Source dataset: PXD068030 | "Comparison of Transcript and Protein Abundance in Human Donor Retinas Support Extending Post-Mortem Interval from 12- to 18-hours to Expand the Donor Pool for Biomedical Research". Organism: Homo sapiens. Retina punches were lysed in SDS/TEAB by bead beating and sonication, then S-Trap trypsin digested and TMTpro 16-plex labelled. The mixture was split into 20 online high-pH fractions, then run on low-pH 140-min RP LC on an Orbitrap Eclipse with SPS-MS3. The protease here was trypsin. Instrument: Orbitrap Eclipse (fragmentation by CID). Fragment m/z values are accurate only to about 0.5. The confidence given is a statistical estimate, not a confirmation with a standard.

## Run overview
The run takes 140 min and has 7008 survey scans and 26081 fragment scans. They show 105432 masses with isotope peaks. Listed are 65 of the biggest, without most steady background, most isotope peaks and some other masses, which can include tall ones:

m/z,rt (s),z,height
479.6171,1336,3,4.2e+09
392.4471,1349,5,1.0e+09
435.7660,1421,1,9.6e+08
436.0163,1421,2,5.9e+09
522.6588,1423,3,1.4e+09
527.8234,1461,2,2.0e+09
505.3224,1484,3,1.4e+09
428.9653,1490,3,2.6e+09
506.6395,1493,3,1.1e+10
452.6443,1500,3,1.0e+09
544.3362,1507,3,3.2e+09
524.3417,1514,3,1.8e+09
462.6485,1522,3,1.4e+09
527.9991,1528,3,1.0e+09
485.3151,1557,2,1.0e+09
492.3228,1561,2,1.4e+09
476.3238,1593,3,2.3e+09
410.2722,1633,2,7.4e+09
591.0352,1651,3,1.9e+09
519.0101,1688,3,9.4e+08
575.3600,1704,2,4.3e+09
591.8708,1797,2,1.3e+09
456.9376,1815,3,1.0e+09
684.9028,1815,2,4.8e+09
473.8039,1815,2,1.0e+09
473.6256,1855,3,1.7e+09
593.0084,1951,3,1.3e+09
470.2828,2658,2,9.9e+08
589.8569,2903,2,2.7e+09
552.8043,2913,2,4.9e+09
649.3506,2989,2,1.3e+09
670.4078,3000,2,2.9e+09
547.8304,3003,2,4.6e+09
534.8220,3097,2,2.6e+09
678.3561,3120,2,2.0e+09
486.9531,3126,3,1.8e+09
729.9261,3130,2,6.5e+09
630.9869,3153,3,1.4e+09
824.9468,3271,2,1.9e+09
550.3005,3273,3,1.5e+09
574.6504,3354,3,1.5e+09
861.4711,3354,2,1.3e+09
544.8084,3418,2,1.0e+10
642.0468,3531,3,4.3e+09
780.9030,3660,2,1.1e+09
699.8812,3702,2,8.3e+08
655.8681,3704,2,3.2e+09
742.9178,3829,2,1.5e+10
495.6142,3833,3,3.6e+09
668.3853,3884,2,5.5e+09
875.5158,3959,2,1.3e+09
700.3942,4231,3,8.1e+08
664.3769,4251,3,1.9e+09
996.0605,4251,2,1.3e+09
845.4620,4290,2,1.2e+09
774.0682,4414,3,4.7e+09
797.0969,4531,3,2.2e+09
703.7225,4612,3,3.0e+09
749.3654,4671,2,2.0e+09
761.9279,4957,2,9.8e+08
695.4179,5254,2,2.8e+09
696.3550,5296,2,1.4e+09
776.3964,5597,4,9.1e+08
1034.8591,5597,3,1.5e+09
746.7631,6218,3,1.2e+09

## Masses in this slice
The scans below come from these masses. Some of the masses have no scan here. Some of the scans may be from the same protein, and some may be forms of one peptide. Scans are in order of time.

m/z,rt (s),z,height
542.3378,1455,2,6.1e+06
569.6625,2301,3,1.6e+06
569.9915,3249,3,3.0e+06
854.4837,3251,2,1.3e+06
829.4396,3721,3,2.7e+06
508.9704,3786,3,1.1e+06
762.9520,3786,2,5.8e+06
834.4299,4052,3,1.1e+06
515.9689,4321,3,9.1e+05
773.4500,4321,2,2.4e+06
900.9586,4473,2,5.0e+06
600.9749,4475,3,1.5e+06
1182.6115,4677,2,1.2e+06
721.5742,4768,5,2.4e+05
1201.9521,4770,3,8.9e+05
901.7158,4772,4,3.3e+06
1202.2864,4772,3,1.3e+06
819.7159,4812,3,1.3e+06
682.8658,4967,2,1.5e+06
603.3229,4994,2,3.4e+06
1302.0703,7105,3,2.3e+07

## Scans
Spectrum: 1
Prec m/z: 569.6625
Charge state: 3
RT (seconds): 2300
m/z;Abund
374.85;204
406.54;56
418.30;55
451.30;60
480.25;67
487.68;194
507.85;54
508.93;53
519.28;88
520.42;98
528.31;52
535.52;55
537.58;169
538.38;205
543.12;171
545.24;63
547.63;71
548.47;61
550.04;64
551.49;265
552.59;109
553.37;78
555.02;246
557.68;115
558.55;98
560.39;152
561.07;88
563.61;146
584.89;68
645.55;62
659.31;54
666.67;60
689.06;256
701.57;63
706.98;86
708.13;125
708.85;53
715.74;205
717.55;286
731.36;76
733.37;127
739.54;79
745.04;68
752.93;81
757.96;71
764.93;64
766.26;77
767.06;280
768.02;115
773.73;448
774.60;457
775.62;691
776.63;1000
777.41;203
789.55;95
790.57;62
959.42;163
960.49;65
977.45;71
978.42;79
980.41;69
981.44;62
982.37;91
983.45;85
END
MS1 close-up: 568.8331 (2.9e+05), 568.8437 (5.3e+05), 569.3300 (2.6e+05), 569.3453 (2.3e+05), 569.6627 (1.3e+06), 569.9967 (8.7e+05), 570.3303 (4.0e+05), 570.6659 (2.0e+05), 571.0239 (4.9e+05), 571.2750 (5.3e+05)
Likeliest peptide: [+304.2071]-ISSRPEGLTSTVR
Conf.: 99%
Protein: Tectonin beta-propeller repeat-containing protein 2 (TECPR2, O15040)
What each peak is: b11++ at 717.55; b12++ at 767.06; b4++ at 374.85; b6++ at 487.68; y9 at 959.42; y7 at 733.37; b4-NH3 at 731.36; y9++ at 480.25; y9 isotope at 960.49; y5-H2O at 545.24; b1 at 418.30

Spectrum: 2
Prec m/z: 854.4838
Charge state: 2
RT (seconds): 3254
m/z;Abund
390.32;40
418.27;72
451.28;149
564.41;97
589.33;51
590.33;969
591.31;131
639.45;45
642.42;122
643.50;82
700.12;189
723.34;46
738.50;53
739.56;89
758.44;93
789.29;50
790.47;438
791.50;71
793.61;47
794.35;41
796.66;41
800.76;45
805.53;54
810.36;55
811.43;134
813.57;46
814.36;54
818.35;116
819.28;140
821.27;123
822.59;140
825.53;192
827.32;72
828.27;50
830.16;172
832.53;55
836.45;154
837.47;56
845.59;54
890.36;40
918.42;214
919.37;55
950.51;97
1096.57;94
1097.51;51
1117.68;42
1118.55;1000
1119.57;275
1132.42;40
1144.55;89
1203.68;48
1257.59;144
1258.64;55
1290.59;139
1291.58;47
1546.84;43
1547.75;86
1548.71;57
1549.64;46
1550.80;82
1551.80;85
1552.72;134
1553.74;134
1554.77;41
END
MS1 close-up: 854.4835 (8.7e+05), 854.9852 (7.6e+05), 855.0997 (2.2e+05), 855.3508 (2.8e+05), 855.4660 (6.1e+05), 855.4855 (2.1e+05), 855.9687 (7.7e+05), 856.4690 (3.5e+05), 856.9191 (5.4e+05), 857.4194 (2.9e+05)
Likeliest peptide: [+304.2071]-LGDPAC[+57.0215]PEIK[+304.2071]
Conf.: 99%
Protein: Rap1 GTPase-activating protein 1 (RAP1GAP, P47736)
What each peak is: y7 at 1118.55; b3 at 590.33; y4 at 790.47; y7 isotope at 1119.57; b6 at 918.42; y1 at 451.28; b9 at 1257.59; y9 at 1290.59; b3 isotope at 591.31; y5 at 950.51; y2 at 564.41; b5 at 758.44; b8 at 1144.55; b1 at 418.27; y4 isotope at 791.50; b6 isotope at 919.37; b9 isotope at 1258.64; parent-H2O++ at 845.59; y9 isotope at 1291.58; a1 at 390.32; a6 at 890.36

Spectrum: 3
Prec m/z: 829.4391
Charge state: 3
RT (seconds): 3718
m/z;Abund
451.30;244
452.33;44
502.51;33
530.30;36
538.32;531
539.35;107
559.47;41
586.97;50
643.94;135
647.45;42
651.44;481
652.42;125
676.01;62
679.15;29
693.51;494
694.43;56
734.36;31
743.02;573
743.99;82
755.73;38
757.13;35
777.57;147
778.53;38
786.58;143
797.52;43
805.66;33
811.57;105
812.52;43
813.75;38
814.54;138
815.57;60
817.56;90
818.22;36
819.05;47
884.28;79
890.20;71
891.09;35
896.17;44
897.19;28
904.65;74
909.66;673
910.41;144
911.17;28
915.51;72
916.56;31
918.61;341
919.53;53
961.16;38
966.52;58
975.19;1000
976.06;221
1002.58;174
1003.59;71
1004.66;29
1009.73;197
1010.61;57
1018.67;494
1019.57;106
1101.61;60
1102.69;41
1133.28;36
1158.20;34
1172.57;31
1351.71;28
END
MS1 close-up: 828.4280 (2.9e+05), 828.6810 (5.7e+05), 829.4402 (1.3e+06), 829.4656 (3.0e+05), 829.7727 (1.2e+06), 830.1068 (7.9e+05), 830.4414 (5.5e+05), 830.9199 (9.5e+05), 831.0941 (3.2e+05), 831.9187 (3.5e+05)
Likeliest peptide: [+304.2071]-HDSGDQDINVVSTYISK[+304.2071]
Conf.: 99%
Protein: 5'-nucleotidase (NT5E, P21589)
What each peak is: b15++ at 975.19; b14-H2O++ at 909.66; b11++ at 743.02; y2 at 538.32; b10++ at 693.51; b16++ at 1018.67; y3 at 651.44; b14++ at 918.61; y1 at 451.30; b16-H2O++ at 1009.73; y6 at 1002.58; b12-H2O++ at 777.57; b12++ at 786.58; y4 at 814.54; b9++ at 643.94; y3 isotope at 652.42; y2 isotope at 539.35; y5 at 915.51; y6 isotope at 1003.59; y7 at 1101.61; y4 isotope at 815.57; b8++ at 586.97; y1 isotope at 452.33; y7 isotope at 1102.69; b7++ at 530.30; y5 isotope at 916.56; b8 at 1172.57

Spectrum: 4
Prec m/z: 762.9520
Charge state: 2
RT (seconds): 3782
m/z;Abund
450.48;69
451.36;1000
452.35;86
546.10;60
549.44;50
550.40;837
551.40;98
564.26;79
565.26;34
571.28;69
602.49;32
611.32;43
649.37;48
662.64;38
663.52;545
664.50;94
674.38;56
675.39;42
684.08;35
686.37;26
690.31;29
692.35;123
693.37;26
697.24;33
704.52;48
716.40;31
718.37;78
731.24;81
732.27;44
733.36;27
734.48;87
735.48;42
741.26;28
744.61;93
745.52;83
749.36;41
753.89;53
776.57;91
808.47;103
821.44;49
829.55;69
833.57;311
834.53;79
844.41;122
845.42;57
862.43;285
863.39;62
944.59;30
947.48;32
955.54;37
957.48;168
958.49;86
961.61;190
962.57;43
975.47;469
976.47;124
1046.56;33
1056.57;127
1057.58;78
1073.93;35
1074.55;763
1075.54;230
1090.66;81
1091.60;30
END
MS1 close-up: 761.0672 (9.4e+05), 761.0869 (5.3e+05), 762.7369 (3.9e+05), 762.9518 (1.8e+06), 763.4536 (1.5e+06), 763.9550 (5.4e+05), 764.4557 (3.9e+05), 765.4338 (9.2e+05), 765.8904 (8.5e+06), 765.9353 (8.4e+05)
Likeliest peptide: TGYLEQGLLVK[+304.2071]
Conf.: 99%
Protein: Cyclic nucleotide-gated channel alpha-1 (CNGA1, P29973)
What each peak is: y1 at 451.36; y2 at 550.40; b10 at 1074.55; y3 at 663.52; b9 at 975.47; y5 at 833.57; b8 at 862.43; b10 isotope at 1075.54; y6 at 961.61; b9-H2O at 957.48; b10-H2O at 1056.57; b9 isotope at 976.47; b6 at 692.35; b8-H2O at 844.41; y2 isotope at 551.40; y3 isotope at 664.50; y4 at 776.57; y1 isotope at 452.35; b7-H2O at 731.24; y7 at 1090.66; b5 at 564.26; b8 isotope at 863.39; b6-H2O at 674.38; y6 isotope at 962.57; b7 at 749.36; b5 isotope at 565.26; a10 at 1046.56; a9 at 947.48; y6-NH3 at 944.59; y7 isotope at 1091.60; b6 isotope at 693.37

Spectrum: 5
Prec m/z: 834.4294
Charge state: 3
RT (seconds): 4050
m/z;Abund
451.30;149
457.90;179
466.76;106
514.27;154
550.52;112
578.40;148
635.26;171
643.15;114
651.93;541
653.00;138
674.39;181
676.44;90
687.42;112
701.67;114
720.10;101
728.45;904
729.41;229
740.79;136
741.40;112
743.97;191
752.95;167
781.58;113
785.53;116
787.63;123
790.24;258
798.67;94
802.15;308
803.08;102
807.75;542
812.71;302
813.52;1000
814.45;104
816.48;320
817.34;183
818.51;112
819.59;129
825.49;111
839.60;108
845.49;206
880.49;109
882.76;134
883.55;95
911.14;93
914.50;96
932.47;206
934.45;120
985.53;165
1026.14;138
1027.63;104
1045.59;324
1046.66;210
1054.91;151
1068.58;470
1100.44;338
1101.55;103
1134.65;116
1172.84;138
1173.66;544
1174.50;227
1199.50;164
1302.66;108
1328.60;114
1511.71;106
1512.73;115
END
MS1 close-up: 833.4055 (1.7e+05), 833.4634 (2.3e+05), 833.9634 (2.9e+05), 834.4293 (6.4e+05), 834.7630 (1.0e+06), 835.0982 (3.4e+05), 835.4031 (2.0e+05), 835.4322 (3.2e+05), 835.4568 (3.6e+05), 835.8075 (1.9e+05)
Likeliest peptide: [+304.2071]-WSGPLSLQEVDEQPQHPLH
Conf.: 99%
Protein: Phosphatidylethanolamine-binding protein 1 (PEBP1, P30086)
What each peak is: y6 at 728.45; b8 or b18++ at 1173.66; b9++ at 651.93; b16++ at 1068.58; y9 at 1100.44; b7 at 1045.59; y6 isotope at 729.41; b7 isotope at 1046.66; b5 at 845.49; b6 at 932.47; b3 at 635.26; y8 at 985.53; y10 at 1199.50; b2 at 578.40; y16++ at 934.45; y13++ at 785.53; y11 at 1328.60; b10++ at 701.67; b9 at 1302.66; b7-H2O at 1027.63; y9 isotope at 1101.55; b6-H2O at 914.50

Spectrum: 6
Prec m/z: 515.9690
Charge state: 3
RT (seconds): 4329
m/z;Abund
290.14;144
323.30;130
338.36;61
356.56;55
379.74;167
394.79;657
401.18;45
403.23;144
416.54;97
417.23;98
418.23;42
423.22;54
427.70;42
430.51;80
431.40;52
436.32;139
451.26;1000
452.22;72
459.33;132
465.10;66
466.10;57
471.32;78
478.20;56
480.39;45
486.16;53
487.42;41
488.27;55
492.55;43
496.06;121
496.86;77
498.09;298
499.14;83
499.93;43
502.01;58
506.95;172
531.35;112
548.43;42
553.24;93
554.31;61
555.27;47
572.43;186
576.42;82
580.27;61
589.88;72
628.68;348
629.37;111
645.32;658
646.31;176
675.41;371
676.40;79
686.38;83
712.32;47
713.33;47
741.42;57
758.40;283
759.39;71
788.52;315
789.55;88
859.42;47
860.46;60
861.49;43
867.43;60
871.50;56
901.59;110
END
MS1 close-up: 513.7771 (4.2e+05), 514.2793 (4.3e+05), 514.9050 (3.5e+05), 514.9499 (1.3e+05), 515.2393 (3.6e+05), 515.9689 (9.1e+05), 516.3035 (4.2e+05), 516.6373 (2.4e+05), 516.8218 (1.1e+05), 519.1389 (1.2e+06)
Likeliest peptide: [+304.2071]-AAEVLINQLDR
Conf.: 99%
Protein: Cytoplasmic dynein 2 heavy chain 1 (DYNC2H1, Q8NCM8)
What each peak is: b6++ at 451.26; y5 at 645.32; b5++ at 394.79; b4 at 675.41; b9++ at 628.68; b5 at 788.52; y6 at 758.40; b8++ at 572.43; y5 isotope at 646.31; y6++ at 379.74; y3 at 403.23; y2 at 290.14; y7++ at 436.32; y5++ at 323.30; y4 at 531.35; b6 at 901.59; b5 isotope at 789.55; b10++ at 686.38; b3 at 576.42; b4 isotope at 676.40; y6 isotope at 759.39; y7 at 871.50; a3 at 548.43

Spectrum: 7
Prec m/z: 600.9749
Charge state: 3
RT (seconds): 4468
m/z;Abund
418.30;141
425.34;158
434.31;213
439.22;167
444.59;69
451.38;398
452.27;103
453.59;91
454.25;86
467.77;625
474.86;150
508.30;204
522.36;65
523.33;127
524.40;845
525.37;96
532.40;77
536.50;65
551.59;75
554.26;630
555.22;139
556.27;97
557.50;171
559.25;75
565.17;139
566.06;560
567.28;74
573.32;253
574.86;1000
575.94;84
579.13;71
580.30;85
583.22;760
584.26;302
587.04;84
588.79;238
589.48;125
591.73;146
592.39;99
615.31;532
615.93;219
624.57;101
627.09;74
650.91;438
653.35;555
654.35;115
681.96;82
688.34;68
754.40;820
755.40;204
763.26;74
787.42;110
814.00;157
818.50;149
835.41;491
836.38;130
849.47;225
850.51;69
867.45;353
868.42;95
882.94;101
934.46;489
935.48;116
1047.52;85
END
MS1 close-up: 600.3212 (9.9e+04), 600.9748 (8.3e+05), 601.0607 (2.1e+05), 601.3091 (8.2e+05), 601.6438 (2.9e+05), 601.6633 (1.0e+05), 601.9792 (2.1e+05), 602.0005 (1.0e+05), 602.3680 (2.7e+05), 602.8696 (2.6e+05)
Likeliest peptide: [+304.2071]-NWDDVLTVDYTR
Conf.: 99%
Protein: Protein flightless-1 homolog (FLII, Q13045)
What each peak is: b7++ at 574.86; b6++ at 524.40; y6 at 754.40; y4 at 554.26; b7-H2O++ at 566.06; y5 at 653.35; b8-H2O++ at 615.31; b4 at 835.41; b5 at 934.46; y7 at 867.45; y7++ at 434.31; y6 isotope at 755.40; y3 at 439.22; b11++ at 814.00; y4 isotope at 555.22; b4 isotope at 836.38; b5 isotope at 935.48; y5 isotope at 654.35; b8++ at 624.57; y7 isotope at 868.42; b6 at 1047.52; b9++ at 681.96; y9-H2O++ at 532.40; b10++ at 763.26

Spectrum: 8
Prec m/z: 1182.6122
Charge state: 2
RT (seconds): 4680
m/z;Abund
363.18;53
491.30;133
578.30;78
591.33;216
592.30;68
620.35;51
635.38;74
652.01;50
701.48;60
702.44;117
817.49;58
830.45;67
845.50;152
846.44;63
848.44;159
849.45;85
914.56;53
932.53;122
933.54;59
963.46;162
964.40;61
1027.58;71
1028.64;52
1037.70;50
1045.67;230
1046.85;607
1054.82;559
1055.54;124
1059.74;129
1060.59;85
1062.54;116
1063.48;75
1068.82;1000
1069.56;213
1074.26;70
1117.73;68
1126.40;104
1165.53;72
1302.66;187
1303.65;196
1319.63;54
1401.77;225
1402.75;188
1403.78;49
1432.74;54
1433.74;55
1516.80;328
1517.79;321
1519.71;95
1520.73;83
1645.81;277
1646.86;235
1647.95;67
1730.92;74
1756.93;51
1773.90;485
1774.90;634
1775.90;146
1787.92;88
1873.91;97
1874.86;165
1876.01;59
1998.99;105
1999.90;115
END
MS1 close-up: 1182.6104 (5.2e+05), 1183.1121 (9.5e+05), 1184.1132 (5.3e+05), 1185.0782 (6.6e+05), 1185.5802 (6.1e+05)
Relative to scan 5, the neutral mass is about 137.06 Da lighter. Shared peaks include scan 5's b2, b3, b5, b6, b7, b9 and b16++. Moved by the same mass: scan 5's y6 to 591.33 (y5 here), y8 to 848.44 (y7 here), y9 to 963.46 (y8 here), y10 to 1062.54 (y9 here).
Likeliest peptide: [+304.2071]-WSGPLSLQEVDEQPQHPL
Conf.: 99%
Protein: Phosphatidylethanolamine-binding protein 1 (PEBP1, P30086)
What each peak is: b16++ at 1068.82; b13 isotope at 1774.90; b13 at 1773.90; b11 at 1516.80; b11 isotope at 1517.79; b12 at 1645.81; b12 isotope at 1646.86; b7 at 1045.67; b10 at 1401.77; y5 at 591.33; b10 isotope at 1402.75; b9 at 1302.66; y8 at 963.46; y7 at 848.44; b5 at 845.50; b1 at 491.30; b16-H2O++ at 1059.74; b6 at 932.53; y6-NH3 at 702.44; y9 at 1062.54; b15 isotope at 1999.90; b15 at 1998.99; y17 at 1873.91; y13 at 1519.71; y7 isotope at 849.45; y13 isotope at 1520.73; b2 at 578.30; y9 isotope at 1063.48; b3 at 635.38; b7-H2O at 1027.58; y5 isotope at 592.30; y7-H2O at 830.45; b5 isotope at 846.44; y8 isotope at 964.40; b6 isotope at 933.54; a5 at 817.49; y12 isotope at 1433.74; y12 at 1432.74; y11 at 1319.63; b6-H2O at 914.56; b7-H2O isotope at 1028.64; b13-NH3 at 1756.93

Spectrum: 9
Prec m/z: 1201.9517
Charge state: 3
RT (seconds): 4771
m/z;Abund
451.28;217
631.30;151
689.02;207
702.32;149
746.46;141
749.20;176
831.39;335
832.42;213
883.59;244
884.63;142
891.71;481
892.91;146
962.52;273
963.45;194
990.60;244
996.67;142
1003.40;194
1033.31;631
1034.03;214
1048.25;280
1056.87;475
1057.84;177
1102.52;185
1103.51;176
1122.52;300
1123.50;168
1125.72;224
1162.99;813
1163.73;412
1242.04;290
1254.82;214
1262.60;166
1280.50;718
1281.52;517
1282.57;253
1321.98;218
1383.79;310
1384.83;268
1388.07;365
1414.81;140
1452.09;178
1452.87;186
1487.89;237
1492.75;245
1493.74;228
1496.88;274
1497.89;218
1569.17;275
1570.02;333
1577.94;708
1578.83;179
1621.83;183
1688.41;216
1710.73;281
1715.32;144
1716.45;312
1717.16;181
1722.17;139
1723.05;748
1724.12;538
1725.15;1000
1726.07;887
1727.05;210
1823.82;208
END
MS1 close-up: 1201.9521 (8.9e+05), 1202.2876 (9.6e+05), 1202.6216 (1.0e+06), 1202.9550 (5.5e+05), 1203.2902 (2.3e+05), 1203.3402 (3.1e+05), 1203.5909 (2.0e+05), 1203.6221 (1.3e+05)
Likeliest peptide: [+304.2071]-YYAEMC[+57.0215]ASPDQSDTALLEEELK[+304.2071]K[+304.2071]
Conf.: 99%
Protein: Glucose 1,6-bisphosphate synthase (PGM2L1, Q6PCE3)
What each peak is: y15++ at 1162.99; b8 at 1280.50; b8 isotope at 1281.52; y10++ at 891.71; y13++ at 1056.87; b4 at 831.39; y6 at 1383.79; b6 at 1122.52; y17++ at 1242.04; y7 at 1496.88; b5 or b14++ at 962.52; y6 isotope at 1384.83; b10 at 1492.75; y2 at 883.59; b10 isotope at 1493.74; y4 at 1125.72; y7 isotope at 1497.89; y18++ at 1321.98; y1 at 451.28; y5 at 1254.82; b4 isotope at 832.42; y20++ at 1452.09; y7++ at 749.20; b6 isotope at 1123.50; b8-H2O at 1262.60; b2 at 631.30; b3 at 702.32; y3 at 996.67; y2 isotope at 884.63

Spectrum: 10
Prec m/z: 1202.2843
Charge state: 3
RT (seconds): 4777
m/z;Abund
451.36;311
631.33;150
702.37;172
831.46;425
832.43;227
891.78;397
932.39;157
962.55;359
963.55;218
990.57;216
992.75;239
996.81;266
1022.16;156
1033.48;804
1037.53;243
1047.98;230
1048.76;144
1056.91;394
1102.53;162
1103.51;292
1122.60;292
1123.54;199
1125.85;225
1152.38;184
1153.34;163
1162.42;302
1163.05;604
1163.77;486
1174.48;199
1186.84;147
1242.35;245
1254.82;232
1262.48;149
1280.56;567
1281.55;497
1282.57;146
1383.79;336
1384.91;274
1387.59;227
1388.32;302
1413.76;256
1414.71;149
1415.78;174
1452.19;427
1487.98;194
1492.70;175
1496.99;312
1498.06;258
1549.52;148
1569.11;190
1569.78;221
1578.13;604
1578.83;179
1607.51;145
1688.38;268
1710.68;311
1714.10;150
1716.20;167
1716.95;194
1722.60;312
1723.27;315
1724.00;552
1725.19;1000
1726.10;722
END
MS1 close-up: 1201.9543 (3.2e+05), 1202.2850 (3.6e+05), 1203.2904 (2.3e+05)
Compared with scan 9, this peptide measures about 1.00 Da heavier. The peaks in common include that scan's y5, y6, y7, y10++, y13++, y15++, y17++ and y20++.
Likeliest peptide: [+304.2071]-YYAEMC[+57.0215]ASPDQ[+0.9840]SDTALLEEELK[+304.2071]K[+304.2071]
Conf.: 80%
Also possible: [+304.2071]-YYAEMC[+57.0215]ASPDQSDTALLEEELK[+304.2071]K[+304.2071] isolated at M+1 (10%)
Protein: Glucose 1,6-bisphosphate synthase (PGM2L1, Q6PCE3)
What each peak is under the best match: y15++ at 1163.05; b22++ at 1578.13; b8 at 1280.56; b8 isotope at 1281.55; y20++ at 1452.19; b4 at 831.46; y10++ at 891.78; y13++ at 1056.91; b5 at 962.55; y6 at 1383.79; y7 at 1496.99; y1 at 451.36; b6 at 1122.60; y6 isotope at 1384.91; y3 at 996.81; y7 isotope at 1498.06; y17++ at 1242.35; y12++ at 992.75; y5 at 1254.82; b4 isotope at 832.43; y19++ at 1387.59; y4 at 1125.85; b5 isotope at 963.55; b6 isotope at 1123.54; y21++ at 1487.98; b10 at 1492.70; b3 at 702.37; b17-H2O++ at 1102.53; b2 at 631.33

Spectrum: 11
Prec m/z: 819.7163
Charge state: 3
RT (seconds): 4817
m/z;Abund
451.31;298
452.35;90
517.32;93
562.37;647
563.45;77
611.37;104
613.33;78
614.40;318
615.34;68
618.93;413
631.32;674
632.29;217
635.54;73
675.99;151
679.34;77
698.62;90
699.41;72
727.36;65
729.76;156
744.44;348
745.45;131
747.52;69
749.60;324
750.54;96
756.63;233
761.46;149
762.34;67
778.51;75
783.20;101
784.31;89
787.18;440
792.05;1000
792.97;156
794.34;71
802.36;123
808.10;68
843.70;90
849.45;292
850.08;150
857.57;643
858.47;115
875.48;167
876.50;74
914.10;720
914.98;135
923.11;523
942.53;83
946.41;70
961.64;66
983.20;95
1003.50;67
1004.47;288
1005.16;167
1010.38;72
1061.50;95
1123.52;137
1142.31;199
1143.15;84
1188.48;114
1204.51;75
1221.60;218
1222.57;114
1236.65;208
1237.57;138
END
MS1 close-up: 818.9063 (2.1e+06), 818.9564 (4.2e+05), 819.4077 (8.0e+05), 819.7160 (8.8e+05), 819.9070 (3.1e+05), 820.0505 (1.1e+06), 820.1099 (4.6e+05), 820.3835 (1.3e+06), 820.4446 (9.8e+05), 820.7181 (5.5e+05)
Likeliest peptide: [+304.2071]-EC[+57.0215]NMGNLIC[+57.0215]DAMINN[+0.9840]NLR
Conf.: 60%
Also possible: [+304.2071]-EC[+57.0215]NMGNLIC[+57.0215]DAMINNN[+0.9840]LR (30%); [+304.2071]-EC[+57.0215]NMGNLIC[+57.0215]DAMIN[+0.9840]NNLR (5%)
Protein: 5'-nucleotidase (NT5E, P21589)
What each peak is under the best match: b11++ at 792.05; b13++ at 914.10; y5 at 631.32; b7++ at 562.37; b12++ at 857.57; b8++ at 618.93; y6 at 744.44; b10++ at 756.63; y10 at 1221.60; y5 isotope at 632.29; b8 at 1236.65; b17++ at 1142.31; y7 at 875.48; b8 isotope at 1237.57; b7 at 1123.52; y6 isotope at 745.45; y10 isotope at 1222.57; y10++ at 611.37; y9 at 1061.50; y4 at 517.32; y5-H2O at 613.33; y10-NH3 at 1204.51; y7 isotope at 876.50; b6 at 1010.38; y8 at 946.41; b10-H2O++ at 747.52; y17-H2O++ at 1003.50; y6-NH3 at 727.36

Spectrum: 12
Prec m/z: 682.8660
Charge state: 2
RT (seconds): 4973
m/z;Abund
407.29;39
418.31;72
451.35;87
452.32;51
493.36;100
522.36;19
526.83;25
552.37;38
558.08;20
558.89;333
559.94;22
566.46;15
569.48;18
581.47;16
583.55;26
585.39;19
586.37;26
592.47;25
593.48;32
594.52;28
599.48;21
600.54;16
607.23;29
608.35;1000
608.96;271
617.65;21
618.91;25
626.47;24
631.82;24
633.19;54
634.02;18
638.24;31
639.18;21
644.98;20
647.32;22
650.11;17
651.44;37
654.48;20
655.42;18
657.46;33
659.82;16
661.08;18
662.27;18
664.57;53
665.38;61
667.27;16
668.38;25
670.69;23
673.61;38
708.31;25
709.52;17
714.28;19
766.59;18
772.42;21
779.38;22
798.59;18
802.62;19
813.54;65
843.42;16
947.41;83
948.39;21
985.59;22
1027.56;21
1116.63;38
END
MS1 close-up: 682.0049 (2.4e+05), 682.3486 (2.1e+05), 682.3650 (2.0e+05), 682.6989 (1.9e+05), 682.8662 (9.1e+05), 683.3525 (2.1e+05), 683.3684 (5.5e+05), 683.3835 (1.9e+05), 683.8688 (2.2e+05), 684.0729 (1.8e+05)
Likeliest peptide: [+304.2071]-LPAAGVGDMVM
Conf.: 90%
Protein: Large ribosomal subunit protein uL14 (RPL23, P62829)
What each peak is: y10 at 947.41; b1 at 418.31; b6 at 813.54; b9 at 1116.63; y5 at 552.37; y6 at 651.44; b4 at 657.46; b3 at 586.37; y7 at 708.31; b8 at 985.59; y8 at 779.38; y10 isotope at 948.39

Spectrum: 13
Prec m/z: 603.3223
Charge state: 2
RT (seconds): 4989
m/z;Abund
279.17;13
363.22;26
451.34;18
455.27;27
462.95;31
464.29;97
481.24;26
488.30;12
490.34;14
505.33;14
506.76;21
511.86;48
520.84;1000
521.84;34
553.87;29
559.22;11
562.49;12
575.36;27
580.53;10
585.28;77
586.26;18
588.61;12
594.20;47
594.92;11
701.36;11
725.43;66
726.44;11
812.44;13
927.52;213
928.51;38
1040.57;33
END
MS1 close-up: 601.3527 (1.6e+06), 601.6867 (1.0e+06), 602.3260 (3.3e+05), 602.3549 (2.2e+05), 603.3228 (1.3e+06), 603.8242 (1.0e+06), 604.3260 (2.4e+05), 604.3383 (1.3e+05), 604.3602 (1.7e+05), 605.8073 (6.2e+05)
Likeliest peptide: [+304.2071]-SIGYSDLF
Conf.: 90%
Also possible: [+304.2071]-SLGYSDLF (10%)
Protein: Cyclic nucleotide-gated channel alpha-1 (CNGA1, P29973) (or a close relative)
What each peak is under the best match: b6 at 927.52; b6++ or y4-NH3 at 464.29; b4 at 725.43; b6 isotope at 928.51; b7 at 1040.57; y4 at 481.24; b2 at 505.33; b5 at 812.44; y2 at 279.17; b4 isotope at 726.44

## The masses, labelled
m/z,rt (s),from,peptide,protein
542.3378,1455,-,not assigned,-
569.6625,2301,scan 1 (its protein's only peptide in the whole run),[+304.2071]-ISSRPEGLTSTVR,TECPR2 (rests on one peptide)
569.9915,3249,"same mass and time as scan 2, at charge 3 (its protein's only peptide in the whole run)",[+304.2071]-LGDPAC[+57.0215]PEIK[+304.2071],RAP1GAP (rests on one peptide)
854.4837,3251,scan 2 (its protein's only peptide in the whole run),[+304.2071]-LGDPAC[+57.0215]PEIK[+304.2071],RAP1GAP (rests on one peptide)
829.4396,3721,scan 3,[+304.2071]-HDSGDQDINVVSTYISK[+304.2071],NT5E
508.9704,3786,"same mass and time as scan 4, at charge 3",TGYLEQGLLVK[+304.2071],CNGA1
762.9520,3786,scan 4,TGYLEQGLLVK[+304.2071],CNGA1
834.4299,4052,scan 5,[+304.2071]-WSGPLSLQEVDEQPQHPLH,PEBP1
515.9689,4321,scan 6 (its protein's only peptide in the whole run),[+304.2071]-AAEVLINQLDR,DYNC2H1 (rests on one peptide)
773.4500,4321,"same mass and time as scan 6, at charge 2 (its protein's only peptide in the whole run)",[+304.2071]-AAEVLINQLDR,DYNC2H1 (rests on one peptide)
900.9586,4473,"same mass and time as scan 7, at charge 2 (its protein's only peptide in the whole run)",[+304.2071]-NWDDVLTVDYTR,FLII (rests on one peptide)
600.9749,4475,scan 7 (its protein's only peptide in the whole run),[+304.2071]-NWDDVLTVDYTR,FLII (rests on one peptide)
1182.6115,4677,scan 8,[+304.2071]-WSGPLSLQEVDEQPQHPL,PEBP1
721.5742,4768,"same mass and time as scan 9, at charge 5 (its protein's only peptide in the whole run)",[+304.2071]-YYAEMC[+57.0215]ASPDQSDTALLEEELK[+304.2071]K[+304.2071],PGM2L1 (rests on one peptide)
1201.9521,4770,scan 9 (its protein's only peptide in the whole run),[+304.2071]-YYAEMC[+57.0215]ASPDQSDTALLEEELK[+304.2071]K[+304.2071],PGM2L1 (rests on one peptide)
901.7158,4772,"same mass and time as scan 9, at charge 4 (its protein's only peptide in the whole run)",[+304.2071]-YYAEMC[+57.0215]ASPDQSDTALLEEELK[+304.2071]K[+304.2071],PGM2L1 (rests on one peptide)
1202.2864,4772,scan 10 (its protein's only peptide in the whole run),[+304.2071]-YYAEMC[+57.0215]ASPDQ[+0.9840]SDTALLEEELK[+304.2071]K[+304.2071] (uncertain),PGM2L1 (rests on one peptide)
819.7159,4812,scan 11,[+304.2071]-EC[+57.0215]NMGNLIC[+57.0215]DAMINN[+0.9840]NLR (site uncertain),NT5E
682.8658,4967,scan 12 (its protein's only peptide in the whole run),[+304.2071]-LPAAGVGDMVM,RPL23 (rests on one peptide)
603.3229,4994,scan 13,[+304.2071]-SIGYSDLF,CNGA1 (or a close relative)
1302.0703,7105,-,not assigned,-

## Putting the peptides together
- Scans 3 and 11: 2 peptides of 5'-nucleotidase (NT5E, P21589). These scans cover residues 357-374 and 518-534 of its 574 residues.
- Scans 4 and 13: 2 peptides of Cyclic nucleotide-gated channel alpha-1 (CNGA1, P29973). These scans cover residues 217-227 and 563-570 of its 686 residues. 1 of the peptides could also come from a close relative.
- Scans 5 and 8: 2 peptides of Phosphatidylethanolamine-binding protein 1 (PEBP1, P30086). These scans cover residues 8-26 of its 187 residues.